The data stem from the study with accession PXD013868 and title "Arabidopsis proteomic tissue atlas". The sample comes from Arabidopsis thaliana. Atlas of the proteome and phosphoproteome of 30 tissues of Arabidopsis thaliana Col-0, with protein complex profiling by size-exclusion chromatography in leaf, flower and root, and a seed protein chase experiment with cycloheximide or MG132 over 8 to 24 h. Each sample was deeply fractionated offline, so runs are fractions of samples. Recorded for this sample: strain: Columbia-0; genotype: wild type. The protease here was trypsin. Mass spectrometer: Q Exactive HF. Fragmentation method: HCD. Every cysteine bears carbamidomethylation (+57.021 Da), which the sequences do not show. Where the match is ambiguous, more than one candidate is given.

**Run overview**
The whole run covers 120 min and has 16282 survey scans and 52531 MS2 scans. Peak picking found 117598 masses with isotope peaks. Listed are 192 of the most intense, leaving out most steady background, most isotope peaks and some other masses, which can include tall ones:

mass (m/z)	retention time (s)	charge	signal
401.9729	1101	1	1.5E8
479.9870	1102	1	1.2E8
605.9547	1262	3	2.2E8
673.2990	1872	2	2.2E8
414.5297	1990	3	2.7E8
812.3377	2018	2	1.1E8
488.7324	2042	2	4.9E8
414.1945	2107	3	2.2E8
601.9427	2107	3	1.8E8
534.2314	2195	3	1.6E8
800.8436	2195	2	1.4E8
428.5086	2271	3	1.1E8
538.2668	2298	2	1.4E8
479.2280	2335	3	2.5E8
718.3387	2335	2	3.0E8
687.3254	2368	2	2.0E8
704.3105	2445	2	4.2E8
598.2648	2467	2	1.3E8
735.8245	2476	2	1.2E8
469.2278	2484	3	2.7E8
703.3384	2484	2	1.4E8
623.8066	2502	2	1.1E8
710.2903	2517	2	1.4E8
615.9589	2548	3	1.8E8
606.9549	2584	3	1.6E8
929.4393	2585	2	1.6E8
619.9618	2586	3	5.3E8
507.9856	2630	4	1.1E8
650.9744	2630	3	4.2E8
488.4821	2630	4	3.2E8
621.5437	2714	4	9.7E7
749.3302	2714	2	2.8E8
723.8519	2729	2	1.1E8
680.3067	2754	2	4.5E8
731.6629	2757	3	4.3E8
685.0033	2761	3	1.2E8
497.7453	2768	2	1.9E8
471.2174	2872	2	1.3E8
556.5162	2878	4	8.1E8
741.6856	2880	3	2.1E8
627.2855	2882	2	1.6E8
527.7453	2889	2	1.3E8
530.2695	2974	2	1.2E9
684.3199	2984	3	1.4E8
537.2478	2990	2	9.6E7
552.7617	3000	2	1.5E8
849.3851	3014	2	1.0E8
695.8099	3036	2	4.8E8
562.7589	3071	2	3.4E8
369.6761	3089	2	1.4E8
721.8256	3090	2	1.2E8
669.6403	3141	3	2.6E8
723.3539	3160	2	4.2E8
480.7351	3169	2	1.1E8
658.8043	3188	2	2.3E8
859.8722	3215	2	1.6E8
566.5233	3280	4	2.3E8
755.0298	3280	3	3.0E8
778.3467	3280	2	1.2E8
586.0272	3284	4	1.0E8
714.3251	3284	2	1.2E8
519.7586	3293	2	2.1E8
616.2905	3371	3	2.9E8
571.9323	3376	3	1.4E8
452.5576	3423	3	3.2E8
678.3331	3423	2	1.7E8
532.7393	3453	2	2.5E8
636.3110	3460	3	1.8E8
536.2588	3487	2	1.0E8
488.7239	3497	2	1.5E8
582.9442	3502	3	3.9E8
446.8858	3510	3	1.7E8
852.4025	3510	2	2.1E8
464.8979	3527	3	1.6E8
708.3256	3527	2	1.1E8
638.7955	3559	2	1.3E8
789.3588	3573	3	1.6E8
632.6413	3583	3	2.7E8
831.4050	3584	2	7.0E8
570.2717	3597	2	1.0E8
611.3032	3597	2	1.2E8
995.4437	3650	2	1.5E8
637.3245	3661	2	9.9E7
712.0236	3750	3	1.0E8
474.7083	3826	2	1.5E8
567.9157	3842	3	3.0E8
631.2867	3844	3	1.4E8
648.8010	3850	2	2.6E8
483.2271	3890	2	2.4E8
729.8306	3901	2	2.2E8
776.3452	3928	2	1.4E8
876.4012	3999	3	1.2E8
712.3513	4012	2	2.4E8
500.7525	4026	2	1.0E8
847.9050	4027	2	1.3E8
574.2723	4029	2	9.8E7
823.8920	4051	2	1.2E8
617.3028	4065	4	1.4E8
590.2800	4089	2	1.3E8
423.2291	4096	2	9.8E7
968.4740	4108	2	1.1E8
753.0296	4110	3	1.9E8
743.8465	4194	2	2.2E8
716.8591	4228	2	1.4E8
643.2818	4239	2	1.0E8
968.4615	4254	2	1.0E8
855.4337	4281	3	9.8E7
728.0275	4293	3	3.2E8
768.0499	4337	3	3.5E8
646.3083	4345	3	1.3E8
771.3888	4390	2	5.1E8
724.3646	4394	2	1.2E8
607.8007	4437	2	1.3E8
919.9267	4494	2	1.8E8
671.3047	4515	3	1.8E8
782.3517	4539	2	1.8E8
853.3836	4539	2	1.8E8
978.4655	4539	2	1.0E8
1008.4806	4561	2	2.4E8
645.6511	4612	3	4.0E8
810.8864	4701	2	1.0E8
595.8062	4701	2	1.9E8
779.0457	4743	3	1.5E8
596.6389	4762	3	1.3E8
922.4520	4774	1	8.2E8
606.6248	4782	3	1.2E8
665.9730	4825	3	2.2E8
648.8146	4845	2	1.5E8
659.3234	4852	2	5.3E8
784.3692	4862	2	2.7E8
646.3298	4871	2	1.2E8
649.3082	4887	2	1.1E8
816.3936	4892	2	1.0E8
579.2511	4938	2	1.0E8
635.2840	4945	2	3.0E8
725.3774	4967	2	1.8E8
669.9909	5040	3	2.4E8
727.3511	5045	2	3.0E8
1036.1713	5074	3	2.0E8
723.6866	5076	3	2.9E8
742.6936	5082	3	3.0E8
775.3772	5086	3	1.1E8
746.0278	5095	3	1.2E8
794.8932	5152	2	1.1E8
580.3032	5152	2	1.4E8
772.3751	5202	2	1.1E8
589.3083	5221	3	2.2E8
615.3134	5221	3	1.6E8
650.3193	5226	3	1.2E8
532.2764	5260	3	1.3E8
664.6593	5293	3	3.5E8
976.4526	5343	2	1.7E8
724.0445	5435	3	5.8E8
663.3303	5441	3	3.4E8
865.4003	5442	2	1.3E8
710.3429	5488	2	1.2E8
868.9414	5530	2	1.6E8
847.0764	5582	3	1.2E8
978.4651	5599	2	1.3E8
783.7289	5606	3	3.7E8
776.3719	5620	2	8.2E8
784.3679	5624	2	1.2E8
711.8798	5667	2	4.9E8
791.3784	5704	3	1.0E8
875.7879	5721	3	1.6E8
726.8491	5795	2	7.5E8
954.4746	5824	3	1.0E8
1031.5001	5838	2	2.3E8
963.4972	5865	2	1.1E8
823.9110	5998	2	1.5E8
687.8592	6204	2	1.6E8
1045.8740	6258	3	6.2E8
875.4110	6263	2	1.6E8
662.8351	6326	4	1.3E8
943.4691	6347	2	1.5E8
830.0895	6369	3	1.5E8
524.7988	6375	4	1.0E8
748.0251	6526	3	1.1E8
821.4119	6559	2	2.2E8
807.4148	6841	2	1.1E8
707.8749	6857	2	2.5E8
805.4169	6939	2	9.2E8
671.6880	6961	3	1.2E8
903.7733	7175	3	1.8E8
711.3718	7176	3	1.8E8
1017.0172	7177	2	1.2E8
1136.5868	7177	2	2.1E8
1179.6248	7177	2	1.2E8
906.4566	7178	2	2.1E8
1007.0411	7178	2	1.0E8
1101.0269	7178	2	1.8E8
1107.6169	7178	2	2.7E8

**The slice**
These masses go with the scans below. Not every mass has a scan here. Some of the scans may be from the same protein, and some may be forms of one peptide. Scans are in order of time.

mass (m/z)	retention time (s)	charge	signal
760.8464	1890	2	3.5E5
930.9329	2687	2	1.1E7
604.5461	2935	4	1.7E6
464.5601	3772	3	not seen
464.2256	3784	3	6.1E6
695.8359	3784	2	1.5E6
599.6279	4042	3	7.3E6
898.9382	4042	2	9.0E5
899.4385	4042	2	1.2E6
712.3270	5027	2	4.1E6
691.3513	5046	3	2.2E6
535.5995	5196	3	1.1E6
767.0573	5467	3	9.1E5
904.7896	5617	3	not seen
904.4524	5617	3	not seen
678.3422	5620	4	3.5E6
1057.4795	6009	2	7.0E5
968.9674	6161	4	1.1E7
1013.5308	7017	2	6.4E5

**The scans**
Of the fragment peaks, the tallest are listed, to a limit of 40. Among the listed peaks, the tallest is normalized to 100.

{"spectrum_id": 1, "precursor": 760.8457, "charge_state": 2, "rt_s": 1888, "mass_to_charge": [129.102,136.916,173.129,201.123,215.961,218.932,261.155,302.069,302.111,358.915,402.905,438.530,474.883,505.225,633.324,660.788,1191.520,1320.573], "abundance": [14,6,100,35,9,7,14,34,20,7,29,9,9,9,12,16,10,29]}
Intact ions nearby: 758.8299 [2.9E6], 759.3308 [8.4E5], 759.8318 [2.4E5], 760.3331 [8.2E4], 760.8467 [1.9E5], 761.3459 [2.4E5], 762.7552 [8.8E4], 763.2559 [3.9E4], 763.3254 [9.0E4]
What each peak is: 261.155 y(2)+ +NK | 505.225 y(4)+ +DE | 633.324 y(5)+ +K | 1191.520 y(9)+ | 1320.573 y(10)+ +E | 660.788 y(10)++ | 201.123 b(2)+ +TV | 129.102 y(1)-H2O+ | 173.129 a(2)+
Peptide: TVEDEQWKDENK
Match confidence: 90%

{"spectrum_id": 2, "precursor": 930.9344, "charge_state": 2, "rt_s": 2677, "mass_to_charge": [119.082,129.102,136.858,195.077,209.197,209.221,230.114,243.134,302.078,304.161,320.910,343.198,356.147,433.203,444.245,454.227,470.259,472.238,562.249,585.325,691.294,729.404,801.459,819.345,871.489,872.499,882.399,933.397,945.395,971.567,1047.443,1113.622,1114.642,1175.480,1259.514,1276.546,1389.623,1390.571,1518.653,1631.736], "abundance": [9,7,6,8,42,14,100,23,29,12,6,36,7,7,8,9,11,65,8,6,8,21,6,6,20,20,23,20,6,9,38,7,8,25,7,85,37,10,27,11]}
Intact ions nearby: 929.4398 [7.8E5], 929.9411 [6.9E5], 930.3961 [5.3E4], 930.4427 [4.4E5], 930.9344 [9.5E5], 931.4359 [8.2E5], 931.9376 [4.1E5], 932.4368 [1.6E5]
What each peak is: 304.161 y(2)+ +ER | 433.203 y(3)+ +E | 562.249 y(4)+ +E | 691.294 y(5)+ +E | 819.345 y(6)+ +Q | 933.397 y(7)+ +N | 1047.443 y(8)+ +N | 1175.480 y(9)+ +Q | 1276.546 y(10)+ +T | 1389.623 y(11)+ +I | 1518.653 y(12)+ +E | 1631.736 y(13)+ +L | 230.114 b(2)+ +TQ | 343.198 b(3)+ +L | 472.238 b(4)+ +E | 585.325 b(5)+ +I | 1259.514 y(10)-NH3+ | 454.227 b(4)-H2O+ | 444.245 a(4)+ | 243.134 internal LE
Peptide: TQLEITQNNQEEEER
Match confidence: 99%

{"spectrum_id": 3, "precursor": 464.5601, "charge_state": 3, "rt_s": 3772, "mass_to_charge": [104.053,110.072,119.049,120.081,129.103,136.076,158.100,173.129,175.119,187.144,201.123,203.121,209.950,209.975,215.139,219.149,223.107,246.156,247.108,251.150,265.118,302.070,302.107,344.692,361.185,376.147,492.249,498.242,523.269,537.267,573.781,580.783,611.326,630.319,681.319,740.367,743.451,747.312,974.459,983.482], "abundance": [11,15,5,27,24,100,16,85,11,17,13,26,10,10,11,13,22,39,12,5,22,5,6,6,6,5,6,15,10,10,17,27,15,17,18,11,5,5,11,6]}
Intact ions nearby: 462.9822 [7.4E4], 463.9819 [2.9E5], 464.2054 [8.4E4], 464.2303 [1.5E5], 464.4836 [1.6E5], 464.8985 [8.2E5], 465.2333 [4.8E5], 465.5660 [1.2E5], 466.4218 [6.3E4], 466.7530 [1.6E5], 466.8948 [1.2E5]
What each peak is: 175.119 y(1)+ +R | 344.692 y(5)++ | 523.269 y(8)++ +ELD | 580.783 y(9)++ +D | 630.319 y(10)++ +V | 203.121 a(2)+ | 104.053 imm. M
Peptide: MVDELDDLERR isolated at M+1
Match confidence: 95%

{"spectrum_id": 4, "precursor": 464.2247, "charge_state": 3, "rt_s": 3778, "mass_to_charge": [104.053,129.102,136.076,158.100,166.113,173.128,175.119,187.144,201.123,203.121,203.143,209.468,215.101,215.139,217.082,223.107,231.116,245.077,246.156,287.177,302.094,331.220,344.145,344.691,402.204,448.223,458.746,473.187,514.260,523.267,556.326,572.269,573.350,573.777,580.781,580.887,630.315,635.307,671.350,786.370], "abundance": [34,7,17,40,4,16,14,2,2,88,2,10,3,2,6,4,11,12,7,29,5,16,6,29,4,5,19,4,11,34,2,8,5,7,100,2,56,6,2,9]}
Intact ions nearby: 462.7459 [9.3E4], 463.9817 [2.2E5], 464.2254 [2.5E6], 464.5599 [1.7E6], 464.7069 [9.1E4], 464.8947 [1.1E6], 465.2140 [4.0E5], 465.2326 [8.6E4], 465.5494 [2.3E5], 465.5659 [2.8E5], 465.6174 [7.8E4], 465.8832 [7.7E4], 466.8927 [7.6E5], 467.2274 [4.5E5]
What each peak is: 175.119 y(1)+ +R | 331.220 y(2)+ +R | 166.113 y(2)++ | 573.350 y(4)+ +LE | 287.177 y(4)++ | 344.691 y(5)++ +D | 402.204 y(6)++ +D | 458.746 y(7)++ +L | 523.267 y(8)++ +E | 580.781 y(9)++ +D | 630.315 y(10)++ +V | 231.116 b(2)+ +MV | 556.326 y(4)-NH3+ | 671.350 y(5)-NH3+ | 786.370 y(6)-NH3+ | 514.260 y(8)-H2O++ | 572.269 y(9)-NH3++ | 203.121 a(2)+ | 215.101 internal VD | 217.082 internal DE-CO | 245.077 internal DE | 344.145 internal VDE | 473.187 internal DELD | 104.053 imm. M
Peptide: MVDELDDLERR
Match confidence: 99%

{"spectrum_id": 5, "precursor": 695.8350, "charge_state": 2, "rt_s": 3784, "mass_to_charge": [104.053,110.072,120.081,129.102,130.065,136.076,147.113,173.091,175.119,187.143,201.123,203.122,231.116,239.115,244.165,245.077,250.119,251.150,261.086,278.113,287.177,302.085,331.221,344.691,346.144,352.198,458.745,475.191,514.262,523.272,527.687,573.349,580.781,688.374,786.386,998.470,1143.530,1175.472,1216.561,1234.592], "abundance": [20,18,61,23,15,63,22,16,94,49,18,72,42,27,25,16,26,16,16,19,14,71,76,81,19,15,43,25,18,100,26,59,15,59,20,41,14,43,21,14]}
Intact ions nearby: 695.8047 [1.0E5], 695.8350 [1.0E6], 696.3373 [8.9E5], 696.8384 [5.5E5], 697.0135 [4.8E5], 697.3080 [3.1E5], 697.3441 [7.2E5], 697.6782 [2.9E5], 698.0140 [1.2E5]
The same neutral mass as scan 4, at another charge and at about the same time. Shared peaks include scan 4's b(2)+, y(1)+, y(2)+, y(4)+, y(5)++, y(7)++, y(8)++ and y(9)++.
What each peak is: 175.119 y(1)+ +R | 331.221 y(2)+ +R | 573.349 y(4)+ +LE | 688.374 y(5)+ +D | 344.691 y(5)++ | 458.745 y(7)++ +LD | 523.272 y(8)++ +E | 580.781 y(9)++ +D | 231.116 b(2)+ +MV | 346.144 b(3)+ +D | 475.191 b(4)+ +E | 1216.561 b(10)+ | 786.386 y(6)-NH3+ | 514.262 y(8)-H2O++ | 1143.530 y(9)-NH3+ | 203.122 a(2)+ | 245.077 internal DE | 104.053 imm. M
Peptide: MVDELDDLERR
Match confidence: 99%

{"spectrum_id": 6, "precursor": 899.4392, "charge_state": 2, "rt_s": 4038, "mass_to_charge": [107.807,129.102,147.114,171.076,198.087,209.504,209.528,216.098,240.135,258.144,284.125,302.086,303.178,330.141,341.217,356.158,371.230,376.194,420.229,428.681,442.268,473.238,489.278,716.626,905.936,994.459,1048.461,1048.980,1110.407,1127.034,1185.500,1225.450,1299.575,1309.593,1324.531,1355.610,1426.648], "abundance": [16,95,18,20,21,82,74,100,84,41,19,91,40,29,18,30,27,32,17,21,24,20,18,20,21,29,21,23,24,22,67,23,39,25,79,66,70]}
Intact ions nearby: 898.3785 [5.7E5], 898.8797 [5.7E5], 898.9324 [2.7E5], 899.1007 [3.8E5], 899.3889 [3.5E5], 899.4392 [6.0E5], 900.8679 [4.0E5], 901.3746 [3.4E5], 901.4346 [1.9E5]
What each peak is: 147.114 y(1)+ +K | 420.229 y(3)+ +WS | 1185.500 y(9)+ | 1355.610 y(11)+ +GL | 1426.648 y(12)+ +A | 258.144 b(2)+ +EK | 371.230 b(3)+ +L | 442.268 b(4)+ +A | 129.102 y(1)-H2O+ | 240.135 b(2)-H2O+
Peptide: EKLAGLYESEQEWSK isolated at M+1
Match confidence: 90%

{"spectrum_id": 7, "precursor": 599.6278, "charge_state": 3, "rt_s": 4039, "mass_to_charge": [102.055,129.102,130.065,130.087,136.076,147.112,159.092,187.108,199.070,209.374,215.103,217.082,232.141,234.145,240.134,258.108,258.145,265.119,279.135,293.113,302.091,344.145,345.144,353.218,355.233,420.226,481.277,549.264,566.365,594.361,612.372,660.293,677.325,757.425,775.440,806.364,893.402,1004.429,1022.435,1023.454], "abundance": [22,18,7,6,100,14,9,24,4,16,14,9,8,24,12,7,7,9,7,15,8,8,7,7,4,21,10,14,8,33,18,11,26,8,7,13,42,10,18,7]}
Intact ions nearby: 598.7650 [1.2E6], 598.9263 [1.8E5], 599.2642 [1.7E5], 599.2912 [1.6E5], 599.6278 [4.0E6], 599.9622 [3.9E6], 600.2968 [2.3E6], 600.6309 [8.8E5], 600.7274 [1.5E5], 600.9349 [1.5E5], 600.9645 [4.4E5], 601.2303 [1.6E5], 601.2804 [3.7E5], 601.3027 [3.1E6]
What each peak is: 147.112 y(1)+ +K | 234.145 y(2)+ +S | 420.226 y(3)+ +W | 549.264 y(4)+ +E | 677.325 y(5)+ +Q | 806.364 y(6)+ +E | 893.402 y(7)+ +S | 1022.435 y(8)+ +E | 258.145 b(2)+ +EK | 612.372 b(6)+ | 775.440 b(7)+ +Y | 129.102 y(1)-H2O+ | 130.087 y(1)-NH3+ | 660.293 y(5)-NH3+ | 1004.429 y(8)-H2O+ | 240.134 b(2)-H2O+ | 353.218 b(3)-H2O+ | 481.277 b(5)-H2O+ | 594.361 b(6)-H2O+ | 757.425 b(7)-H2O+ | 102.055 a(1)+ | 199.070 internal ES-H2O | 217.082 internal ES | 258.108 internal EQ | 265.119 internal YE-CO | 293.113 internal YE | 355.233 internal LAGL | 136.076 imm. Y | 159.092 imm. W
Peptide: EKLAGLYESEQEWSK
Match confidence: 99%

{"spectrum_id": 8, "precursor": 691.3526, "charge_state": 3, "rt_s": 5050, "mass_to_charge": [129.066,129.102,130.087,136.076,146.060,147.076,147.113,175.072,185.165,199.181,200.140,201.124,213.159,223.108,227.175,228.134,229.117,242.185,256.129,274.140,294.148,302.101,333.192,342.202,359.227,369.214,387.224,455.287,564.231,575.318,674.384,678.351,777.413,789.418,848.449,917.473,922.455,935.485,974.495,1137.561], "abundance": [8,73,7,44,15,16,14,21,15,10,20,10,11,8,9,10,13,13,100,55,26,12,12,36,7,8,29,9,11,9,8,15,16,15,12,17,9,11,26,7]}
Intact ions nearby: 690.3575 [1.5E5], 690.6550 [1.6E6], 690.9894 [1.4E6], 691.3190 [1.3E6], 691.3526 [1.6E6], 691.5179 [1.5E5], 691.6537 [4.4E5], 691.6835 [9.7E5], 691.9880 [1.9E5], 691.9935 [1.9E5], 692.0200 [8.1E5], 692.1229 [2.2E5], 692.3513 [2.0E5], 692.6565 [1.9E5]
What each peak is: 147.113 y(1)+ +K | 333.192 y(2)+ +W | 575.318 y(4)+ +EL | 674.384 y(5)+ +V | 789.418 y(6)+ +D | 917.473 y(7)+ +Q | 974.495 y(8)+ +G | 1137.561 y(9)+ +Y | 242.185 b(2)+ +KL | 678.351 b(6)+ | 777.413 b(7)+ +V | 848.449 b(8)+ +A | 935.485 b(9)+ +S | 129.102 y(1)-H2O+ | 130.087 y(1)-NH3+ | 342.202 internal VEL | 136.076 imm. Y
Peptide: KLYDSAVASYGQDVELWK
Match confidence: 99%

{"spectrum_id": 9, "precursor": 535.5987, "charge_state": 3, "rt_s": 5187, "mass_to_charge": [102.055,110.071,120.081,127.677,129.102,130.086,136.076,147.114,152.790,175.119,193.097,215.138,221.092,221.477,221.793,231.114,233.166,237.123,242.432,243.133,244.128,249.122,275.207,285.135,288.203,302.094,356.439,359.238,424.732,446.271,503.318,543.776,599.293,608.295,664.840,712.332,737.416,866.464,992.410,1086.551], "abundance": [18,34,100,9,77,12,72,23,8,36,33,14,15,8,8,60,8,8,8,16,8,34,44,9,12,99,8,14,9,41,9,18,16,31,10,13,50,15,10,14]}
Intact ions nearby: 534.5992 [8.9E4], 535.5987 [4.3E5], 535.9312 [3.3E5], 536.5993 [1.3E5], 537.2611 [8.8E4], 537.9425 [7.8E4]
What each peak is: 147.114 y(1)+ +K | 275.207 y(2)+ +K | 503.318 y(4)+ +LD | 737.416 y(6)+ +SF | 866.464 y(7)+ +E | 1086.551 y(9)+ +GY | 543.776 y(9)++ | 608.295 y(10)++ +E | 664.840 y(11)++ +L | 129.102 y(1)-H2O+ | 130.086 y(1)-NH3+ | 424.732 y(7)-H2O++ | 599.293 y(10)-H2O++ | 102.055 a(1)+ | 249.122 a(2)+ | 193.097 internal GY-CO | 215.138 internal LE-CO | 221.092 internal GY | 243.133 internal LE | 244.128 internal DK | 120.081 imm. F | 136.076 imm. Y
Peptide: EFLEGYESFLDKK
Match confidence: 99%

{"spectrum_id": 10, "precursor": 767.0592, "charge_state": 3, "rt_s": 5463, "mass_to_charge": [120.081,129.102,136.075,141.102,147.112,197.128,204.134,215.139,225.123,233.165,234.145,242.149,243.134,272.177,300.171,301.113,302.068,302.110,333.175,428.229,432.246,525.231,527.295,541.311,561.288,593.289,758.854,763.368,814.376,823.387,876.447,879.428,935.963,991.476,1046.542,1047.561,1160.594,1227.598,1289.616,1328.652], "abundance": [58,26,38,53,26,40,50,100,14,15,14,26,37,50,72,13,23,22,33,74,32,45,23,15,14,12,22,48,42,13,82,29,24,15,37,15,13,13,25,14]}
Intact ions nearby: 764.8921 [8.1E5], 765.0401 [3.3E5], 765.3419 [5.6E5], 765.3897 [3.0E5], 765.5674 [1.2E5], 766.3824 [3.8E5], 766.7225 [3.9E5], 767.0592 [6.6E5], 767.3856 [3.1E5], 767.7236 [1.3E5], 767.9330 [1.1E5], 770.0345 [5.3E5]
What each peak is: 147.112 y(1)+ +K | 234.145 y(2)+ +S | 527.295 y(5)+ +HGV | 1227.598 y(12)+ | 1328.652 y(13)+ +T | 758.854 y(15)++ +GM | 879.428 y(17)++ +IQ | 935.963 y(18)++ +L | 300.171 b(2)+ +LW | 428.229 b(3)+ +Q | 541.311 b(4)+ +L | 129.102 y(1)-H2O+ | 814.376 y(16)-NH3++ | 991.476 y(19)-NH3++ | 272.177 a(2)+
Peptide: LWQLIQGMTGEESAVQHGVSK isolated at M+1
Match confidence: 90%

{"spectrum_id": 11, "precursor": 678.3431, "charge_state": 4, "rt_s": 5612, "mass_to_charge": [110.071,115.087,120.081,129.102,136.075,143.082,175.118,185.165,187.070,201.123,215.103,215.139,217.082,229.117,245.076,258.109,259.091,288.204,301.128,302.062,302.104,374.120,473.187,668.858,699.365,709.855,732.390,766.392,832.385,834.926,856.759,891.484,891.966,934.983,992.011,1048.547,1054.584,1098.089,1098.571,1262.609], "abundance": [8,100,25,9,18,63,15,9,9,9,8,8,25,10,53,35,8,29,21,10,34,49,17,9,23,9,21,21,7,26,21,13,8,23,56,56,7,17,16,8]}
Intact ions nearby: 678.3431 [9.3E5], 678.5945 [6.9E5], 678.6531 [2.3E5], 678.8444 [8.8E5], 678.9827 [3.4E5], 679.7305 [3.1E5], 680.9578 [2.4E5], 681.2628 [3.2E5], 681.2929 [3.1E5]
What each peak is: 175.118 y(1)+ +R | 288.204 y(2)+ +L | 1262.609 y(10)+ | 709.855 y(11)++ +R | 766.392 y(12)++ +I | 834.926 y(13)++ +H | 891.484 y(14)++ +L | 934.983 y(15)++ +S | 992.011 y(16)++ +N | 1048.547 y(17)++ +L | 699.365 y(17)+++ | 1098.089 y(18)++ +V | 732.390 y(18)+++ | 856.759 y(21)+++ +DEE | 143.082 b(2)+ +AA | 258.109 b(3)+ +D | 115.087 a(2)+ | 187.070 internal AD | 201.123 internal SL | 217.082 internal SE | 229.117 internal EV | 245.076 internal DE | 259.091 internal EE | 374.120 internal DEE | 473.187 internal DEEV | 110.071 imm. H | 120.081 imm. F | 136.075 imm. Y
Peptide: AADEEVLNSLHIRPYTFSYSELR
Match confidence: 99%

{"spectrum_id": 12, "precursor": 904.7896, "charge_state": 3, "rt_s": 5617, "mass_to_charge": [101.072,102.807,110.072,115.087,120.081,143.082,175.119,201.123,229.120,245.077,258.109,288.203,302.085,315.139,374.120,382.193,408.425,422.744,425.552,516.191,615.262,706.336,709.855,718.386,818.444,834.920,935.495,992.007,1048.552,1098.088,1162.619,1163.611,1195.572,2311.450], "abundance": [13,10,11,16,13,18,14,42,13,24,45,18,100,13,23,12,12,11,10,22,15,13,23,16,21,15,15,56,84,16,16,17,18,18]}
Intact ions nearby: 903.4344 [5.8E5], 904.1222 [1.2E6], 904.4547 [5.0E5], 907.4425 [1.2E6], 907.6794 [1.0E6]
What each peak is: 175.119 y(1)+ +R | 288.203 y(2)+ +L | 709.855 y(11)++ | 834.920 y(13)++ +HI | 992.007 y(16)++ +NSL | 1048.552 y(17)++ +L | 1098.088 y(18)++ +V | 143.082 b(2)+ +AA | 258.109 b(3)+ +D | 516.191 b(5)+ +EE | 615.262 b(6)+ +V | 115.087 a(2)+ | 201.123 internal SL | 229.120 internal EV | 245.077 internal DE | 374.120 internal DEE | 110.072 imm. H | 120.081 imm. F
Peptide: AADEEVLNSLHIRPYTFSYSELR isolated at M+2
Match confidence: 90%

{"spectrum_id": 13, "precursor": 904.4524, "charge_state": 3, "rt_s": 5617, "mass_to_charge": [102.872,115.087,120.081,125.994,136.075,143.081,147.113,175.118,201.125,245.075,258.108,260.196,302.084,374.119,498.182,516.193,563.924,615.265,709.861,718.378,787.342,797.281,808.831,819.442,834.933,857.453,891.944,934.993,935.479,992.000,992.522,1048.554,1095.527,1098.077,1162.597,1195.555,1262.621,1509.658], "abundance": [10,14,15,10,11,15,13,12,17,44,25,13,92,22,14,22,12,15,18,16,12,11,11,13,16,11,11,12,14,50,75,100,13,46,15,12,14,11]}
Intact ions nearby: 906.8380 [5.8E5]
What each peak is: 175.118 y(1)+ +R | 1262.621 y(10)+ | 709.861 y(11)++ +R | 834.933 y(13)++ +HI | 934.993 y(15)++ +SL | 992.000 y(16)++ +N | 1048.554 y(17)++ +L | 1098.077 y(18)++ +V | 1162.597 y(19)++ +E | 143.081 b(2)+ +AA | 258.108 b(3)+ +D | 516.193 b(5)+ +EE | 615.265 b(6)+ +V | 498.182 b(5)-H2O+ | 1095.527 b(19)-NH3++ | 115.087 a(2)+ | 201.125 internal SL | 245.075 internal DE | 374.119 internal DEE | 120.081 imm. F | 136.075 imm. Y
Peptide: AADEEVLNSLHIRPYTFSYSELR isolated at M+1
Match confidence: 99%

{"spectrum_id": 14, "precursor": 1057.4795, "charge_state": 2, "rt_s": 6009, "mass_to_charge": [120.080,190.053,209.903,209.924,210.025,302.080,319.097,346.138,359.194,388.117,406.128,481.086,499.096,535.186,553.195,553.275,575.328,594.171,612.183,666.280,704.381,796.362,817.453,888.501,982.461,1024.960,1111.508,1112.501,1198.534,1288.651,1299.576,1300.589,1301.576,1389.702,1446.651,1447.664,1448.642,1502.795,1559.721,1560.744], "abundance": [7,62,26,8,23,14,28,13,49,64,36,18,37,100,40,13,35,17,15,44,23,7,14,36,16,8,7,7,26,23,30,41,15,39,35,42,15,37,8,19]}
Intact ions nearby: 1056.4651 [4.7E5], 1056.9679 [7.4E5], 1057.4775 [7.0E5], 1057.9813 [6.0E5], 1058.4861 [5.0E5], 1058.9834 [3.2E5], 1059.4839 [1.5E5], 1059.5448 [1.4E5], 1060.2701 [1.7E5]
What each peak is: -
Peptide: not identified

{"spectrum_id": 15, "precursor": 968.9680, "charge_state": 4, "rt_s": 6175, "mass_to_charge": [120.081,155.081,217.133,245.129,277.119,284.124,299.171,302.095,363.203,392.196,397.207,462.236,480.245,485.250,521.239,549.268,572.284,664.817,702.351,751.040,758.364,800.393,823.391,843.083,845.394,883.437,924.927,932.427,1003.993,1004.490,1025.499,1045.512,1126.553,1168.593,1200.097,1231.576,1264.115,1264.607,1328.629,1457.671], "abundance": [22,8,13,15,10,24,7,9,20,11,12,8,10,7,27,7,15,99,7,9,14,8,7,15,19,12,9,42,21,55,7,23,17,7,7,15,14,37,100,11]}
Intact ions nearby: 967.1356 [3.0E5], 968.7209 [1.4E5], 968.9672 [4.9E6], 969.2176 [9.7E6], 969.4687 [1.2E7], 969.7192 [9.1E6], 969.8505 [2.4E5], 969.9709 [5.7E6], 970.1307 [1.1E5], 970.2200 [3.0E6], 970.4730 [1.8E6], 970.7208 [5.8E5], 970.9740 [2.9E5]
What each peak is: 485.250 y(3)+ +FYR | 572.284 y(4)+ +S | 758.364 y(5)+ +W | 845.394 y(6)+ +S | 932.427 y(7)+ +S | 1045.512 y(8)+ +L | 1231.576 y(10)+ +GE | 1328.629 y(11)+ +P | 664.817 y(11)++ | 1457.671 y(12)+ +E | 924.927 y(15)++ +PFF | 480.245 b(5)-NH3+ | 1003.993 b(19)-H2O++ | 1004.490 b(19)-NH3++ | 1126.553 b(21)-NH3++ | 1264.115 b(23)-H2O++ | 1264.607 b(23)-NH3++ | 155.081 internal PG | 217.133 internal PF-CO | 245.129 internal PF | 277.119 internal FE | 284.124 internal EPG | 363.203 internal PPPA | 392.196 internal PFF | 397.207 internal PGEL | 521.239 internal PFFE | 120.081 imm. F
Peptide: QPIGTSAQTDKDYKEPPPAPFFEPGELSSWSFYR
Match confidence: 90%

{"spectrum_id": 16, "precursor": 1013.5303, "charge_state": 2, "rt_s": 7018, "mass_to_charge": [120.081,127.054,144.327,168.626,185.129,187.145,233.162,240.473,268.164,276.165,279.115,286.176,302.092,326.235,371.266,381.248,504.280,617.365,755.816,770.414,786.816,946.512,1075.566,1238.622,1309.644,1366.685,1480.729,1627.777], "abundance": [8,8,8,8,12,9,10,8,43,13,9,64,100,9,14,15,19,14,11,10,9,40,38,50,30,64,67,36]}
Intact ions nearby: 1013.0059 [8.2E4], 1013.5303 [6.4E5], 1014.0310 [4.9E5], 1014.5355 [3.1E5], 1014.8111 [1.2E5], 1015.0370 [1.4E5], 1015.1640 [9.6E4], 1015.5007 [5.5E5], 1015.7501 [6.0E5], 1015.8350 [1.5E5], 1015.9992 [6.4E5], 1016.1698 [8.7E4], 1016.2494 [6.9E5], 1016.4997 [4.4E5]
What each peak is: 276.165 y(2)+ +TR | 504.280 y(4)+ +DL | 617.365 y(5)+ +I | 946.512 y(8)+ +SLE | 1075.566 y(9)+ +E | 1238.622 y(10)+ +Y | 1309.644 y(11)+ +A | 1366.685 y(12)+ +G | 1480.729 y(13)+ +N | 1627.777 y(14)+ +F | 185.129 b(2)+ +LA | 286.176 b(3)+ +T | 268.164 b(3)-H2O+ | 381.248 b(4)-H2O+ | 770.414 b(8)-H2O+ | 120.081 imm. F
Peptide: LATLFNGAYESLEIDLTR
Match confidence: 99%

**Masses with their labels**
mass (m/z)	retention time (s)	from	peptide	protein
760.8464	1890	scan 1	TVEDEQWKDENK	hypothetical protein (A0A7G2F1J9)
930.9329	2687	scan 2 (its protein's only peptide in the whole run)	TQLEITQNNQEEEER	ASIL1 (rests on one peptide)
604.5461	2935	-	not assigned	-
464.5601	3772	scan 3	MVDELDDLERR isolated at M+1	hypothetical protein (A0A7G2F1J9)
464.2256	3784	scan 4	MVDELDDLERR	hypothetical protein (A0A7G2F1J9)
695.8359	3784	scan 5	MVDELDDLERR	hypothetical protein (A0A7G2F1J9)
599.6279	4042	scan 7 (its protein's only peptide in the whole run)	EKLAGLYESEQEWSK	CSN4 (rests on one peptide)
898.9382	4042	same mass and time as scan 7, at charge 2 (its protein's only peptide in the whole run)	EKLAGLYESEQEWSK	CSN4 (rests on one peptide)
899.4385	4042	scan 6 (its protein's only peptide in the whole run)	EKLAGLYESEQEWSK isolated at M+1	CSN4 (rests on one peptide)
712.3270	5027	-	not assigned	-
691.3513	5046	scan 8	KLYDSAVASYGQDVELWK	hypothetical protein (A0A7G2F1J9)
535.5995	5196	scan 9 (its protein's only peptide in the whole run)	EFLEGYESFLDKK	FRS8 (rests on one peptide)
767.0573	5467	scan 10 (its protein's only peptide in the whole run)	LWQLIQGMTGEESAVQHGVSK isolated at M+1	NUP93B (rests on one peptide)
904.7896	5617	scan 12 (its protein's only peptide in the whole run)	AADEEVLNSLHIRPYTFSYSELR isolated at M+2	non-specific serine/threonine protein kinase (A0A7G2DYA2) (rests on one peptide)
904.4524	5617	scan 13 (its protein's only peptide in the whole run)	AADEEVLNSLHIRPYTFSYSELR isolated at M+1	non-specific serine/threonine protein kinase (A0A7G2DYA2) (rests on one peptide)
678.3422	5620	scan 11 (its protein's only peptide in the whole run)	AADEEVLNSLHIRPYTFSYSELR	non-specific serine/threonine protein kinase (A0A7G2DYA2) (rests on one peptide)
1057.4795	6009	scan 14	not assigned	-
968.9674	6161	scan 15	QPIGTSAQTDKDYKEPPPAPFFEPGELSSWSFYR	PIP1-3
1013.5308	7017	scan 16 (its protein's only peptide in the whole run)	LATLFNGAYESLEIDLTR	NUP93B (rests on one peptide)

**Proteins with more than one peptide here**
- Scans 1, 3, 4, 5 and 8: 3 peptides of hypothetical protein (AT9943_LOCUS16923, A0A7G2F1J9). These scans cover residues 12-22, 226-237 and 607-624 of its 658 residues.
- Scans 10 and 16: 2 peptides of Nuclear pore complex protein NUP93B (NUP93B, F4J284). These scans cover residues 224-241 and 250-270 of its 860 residues.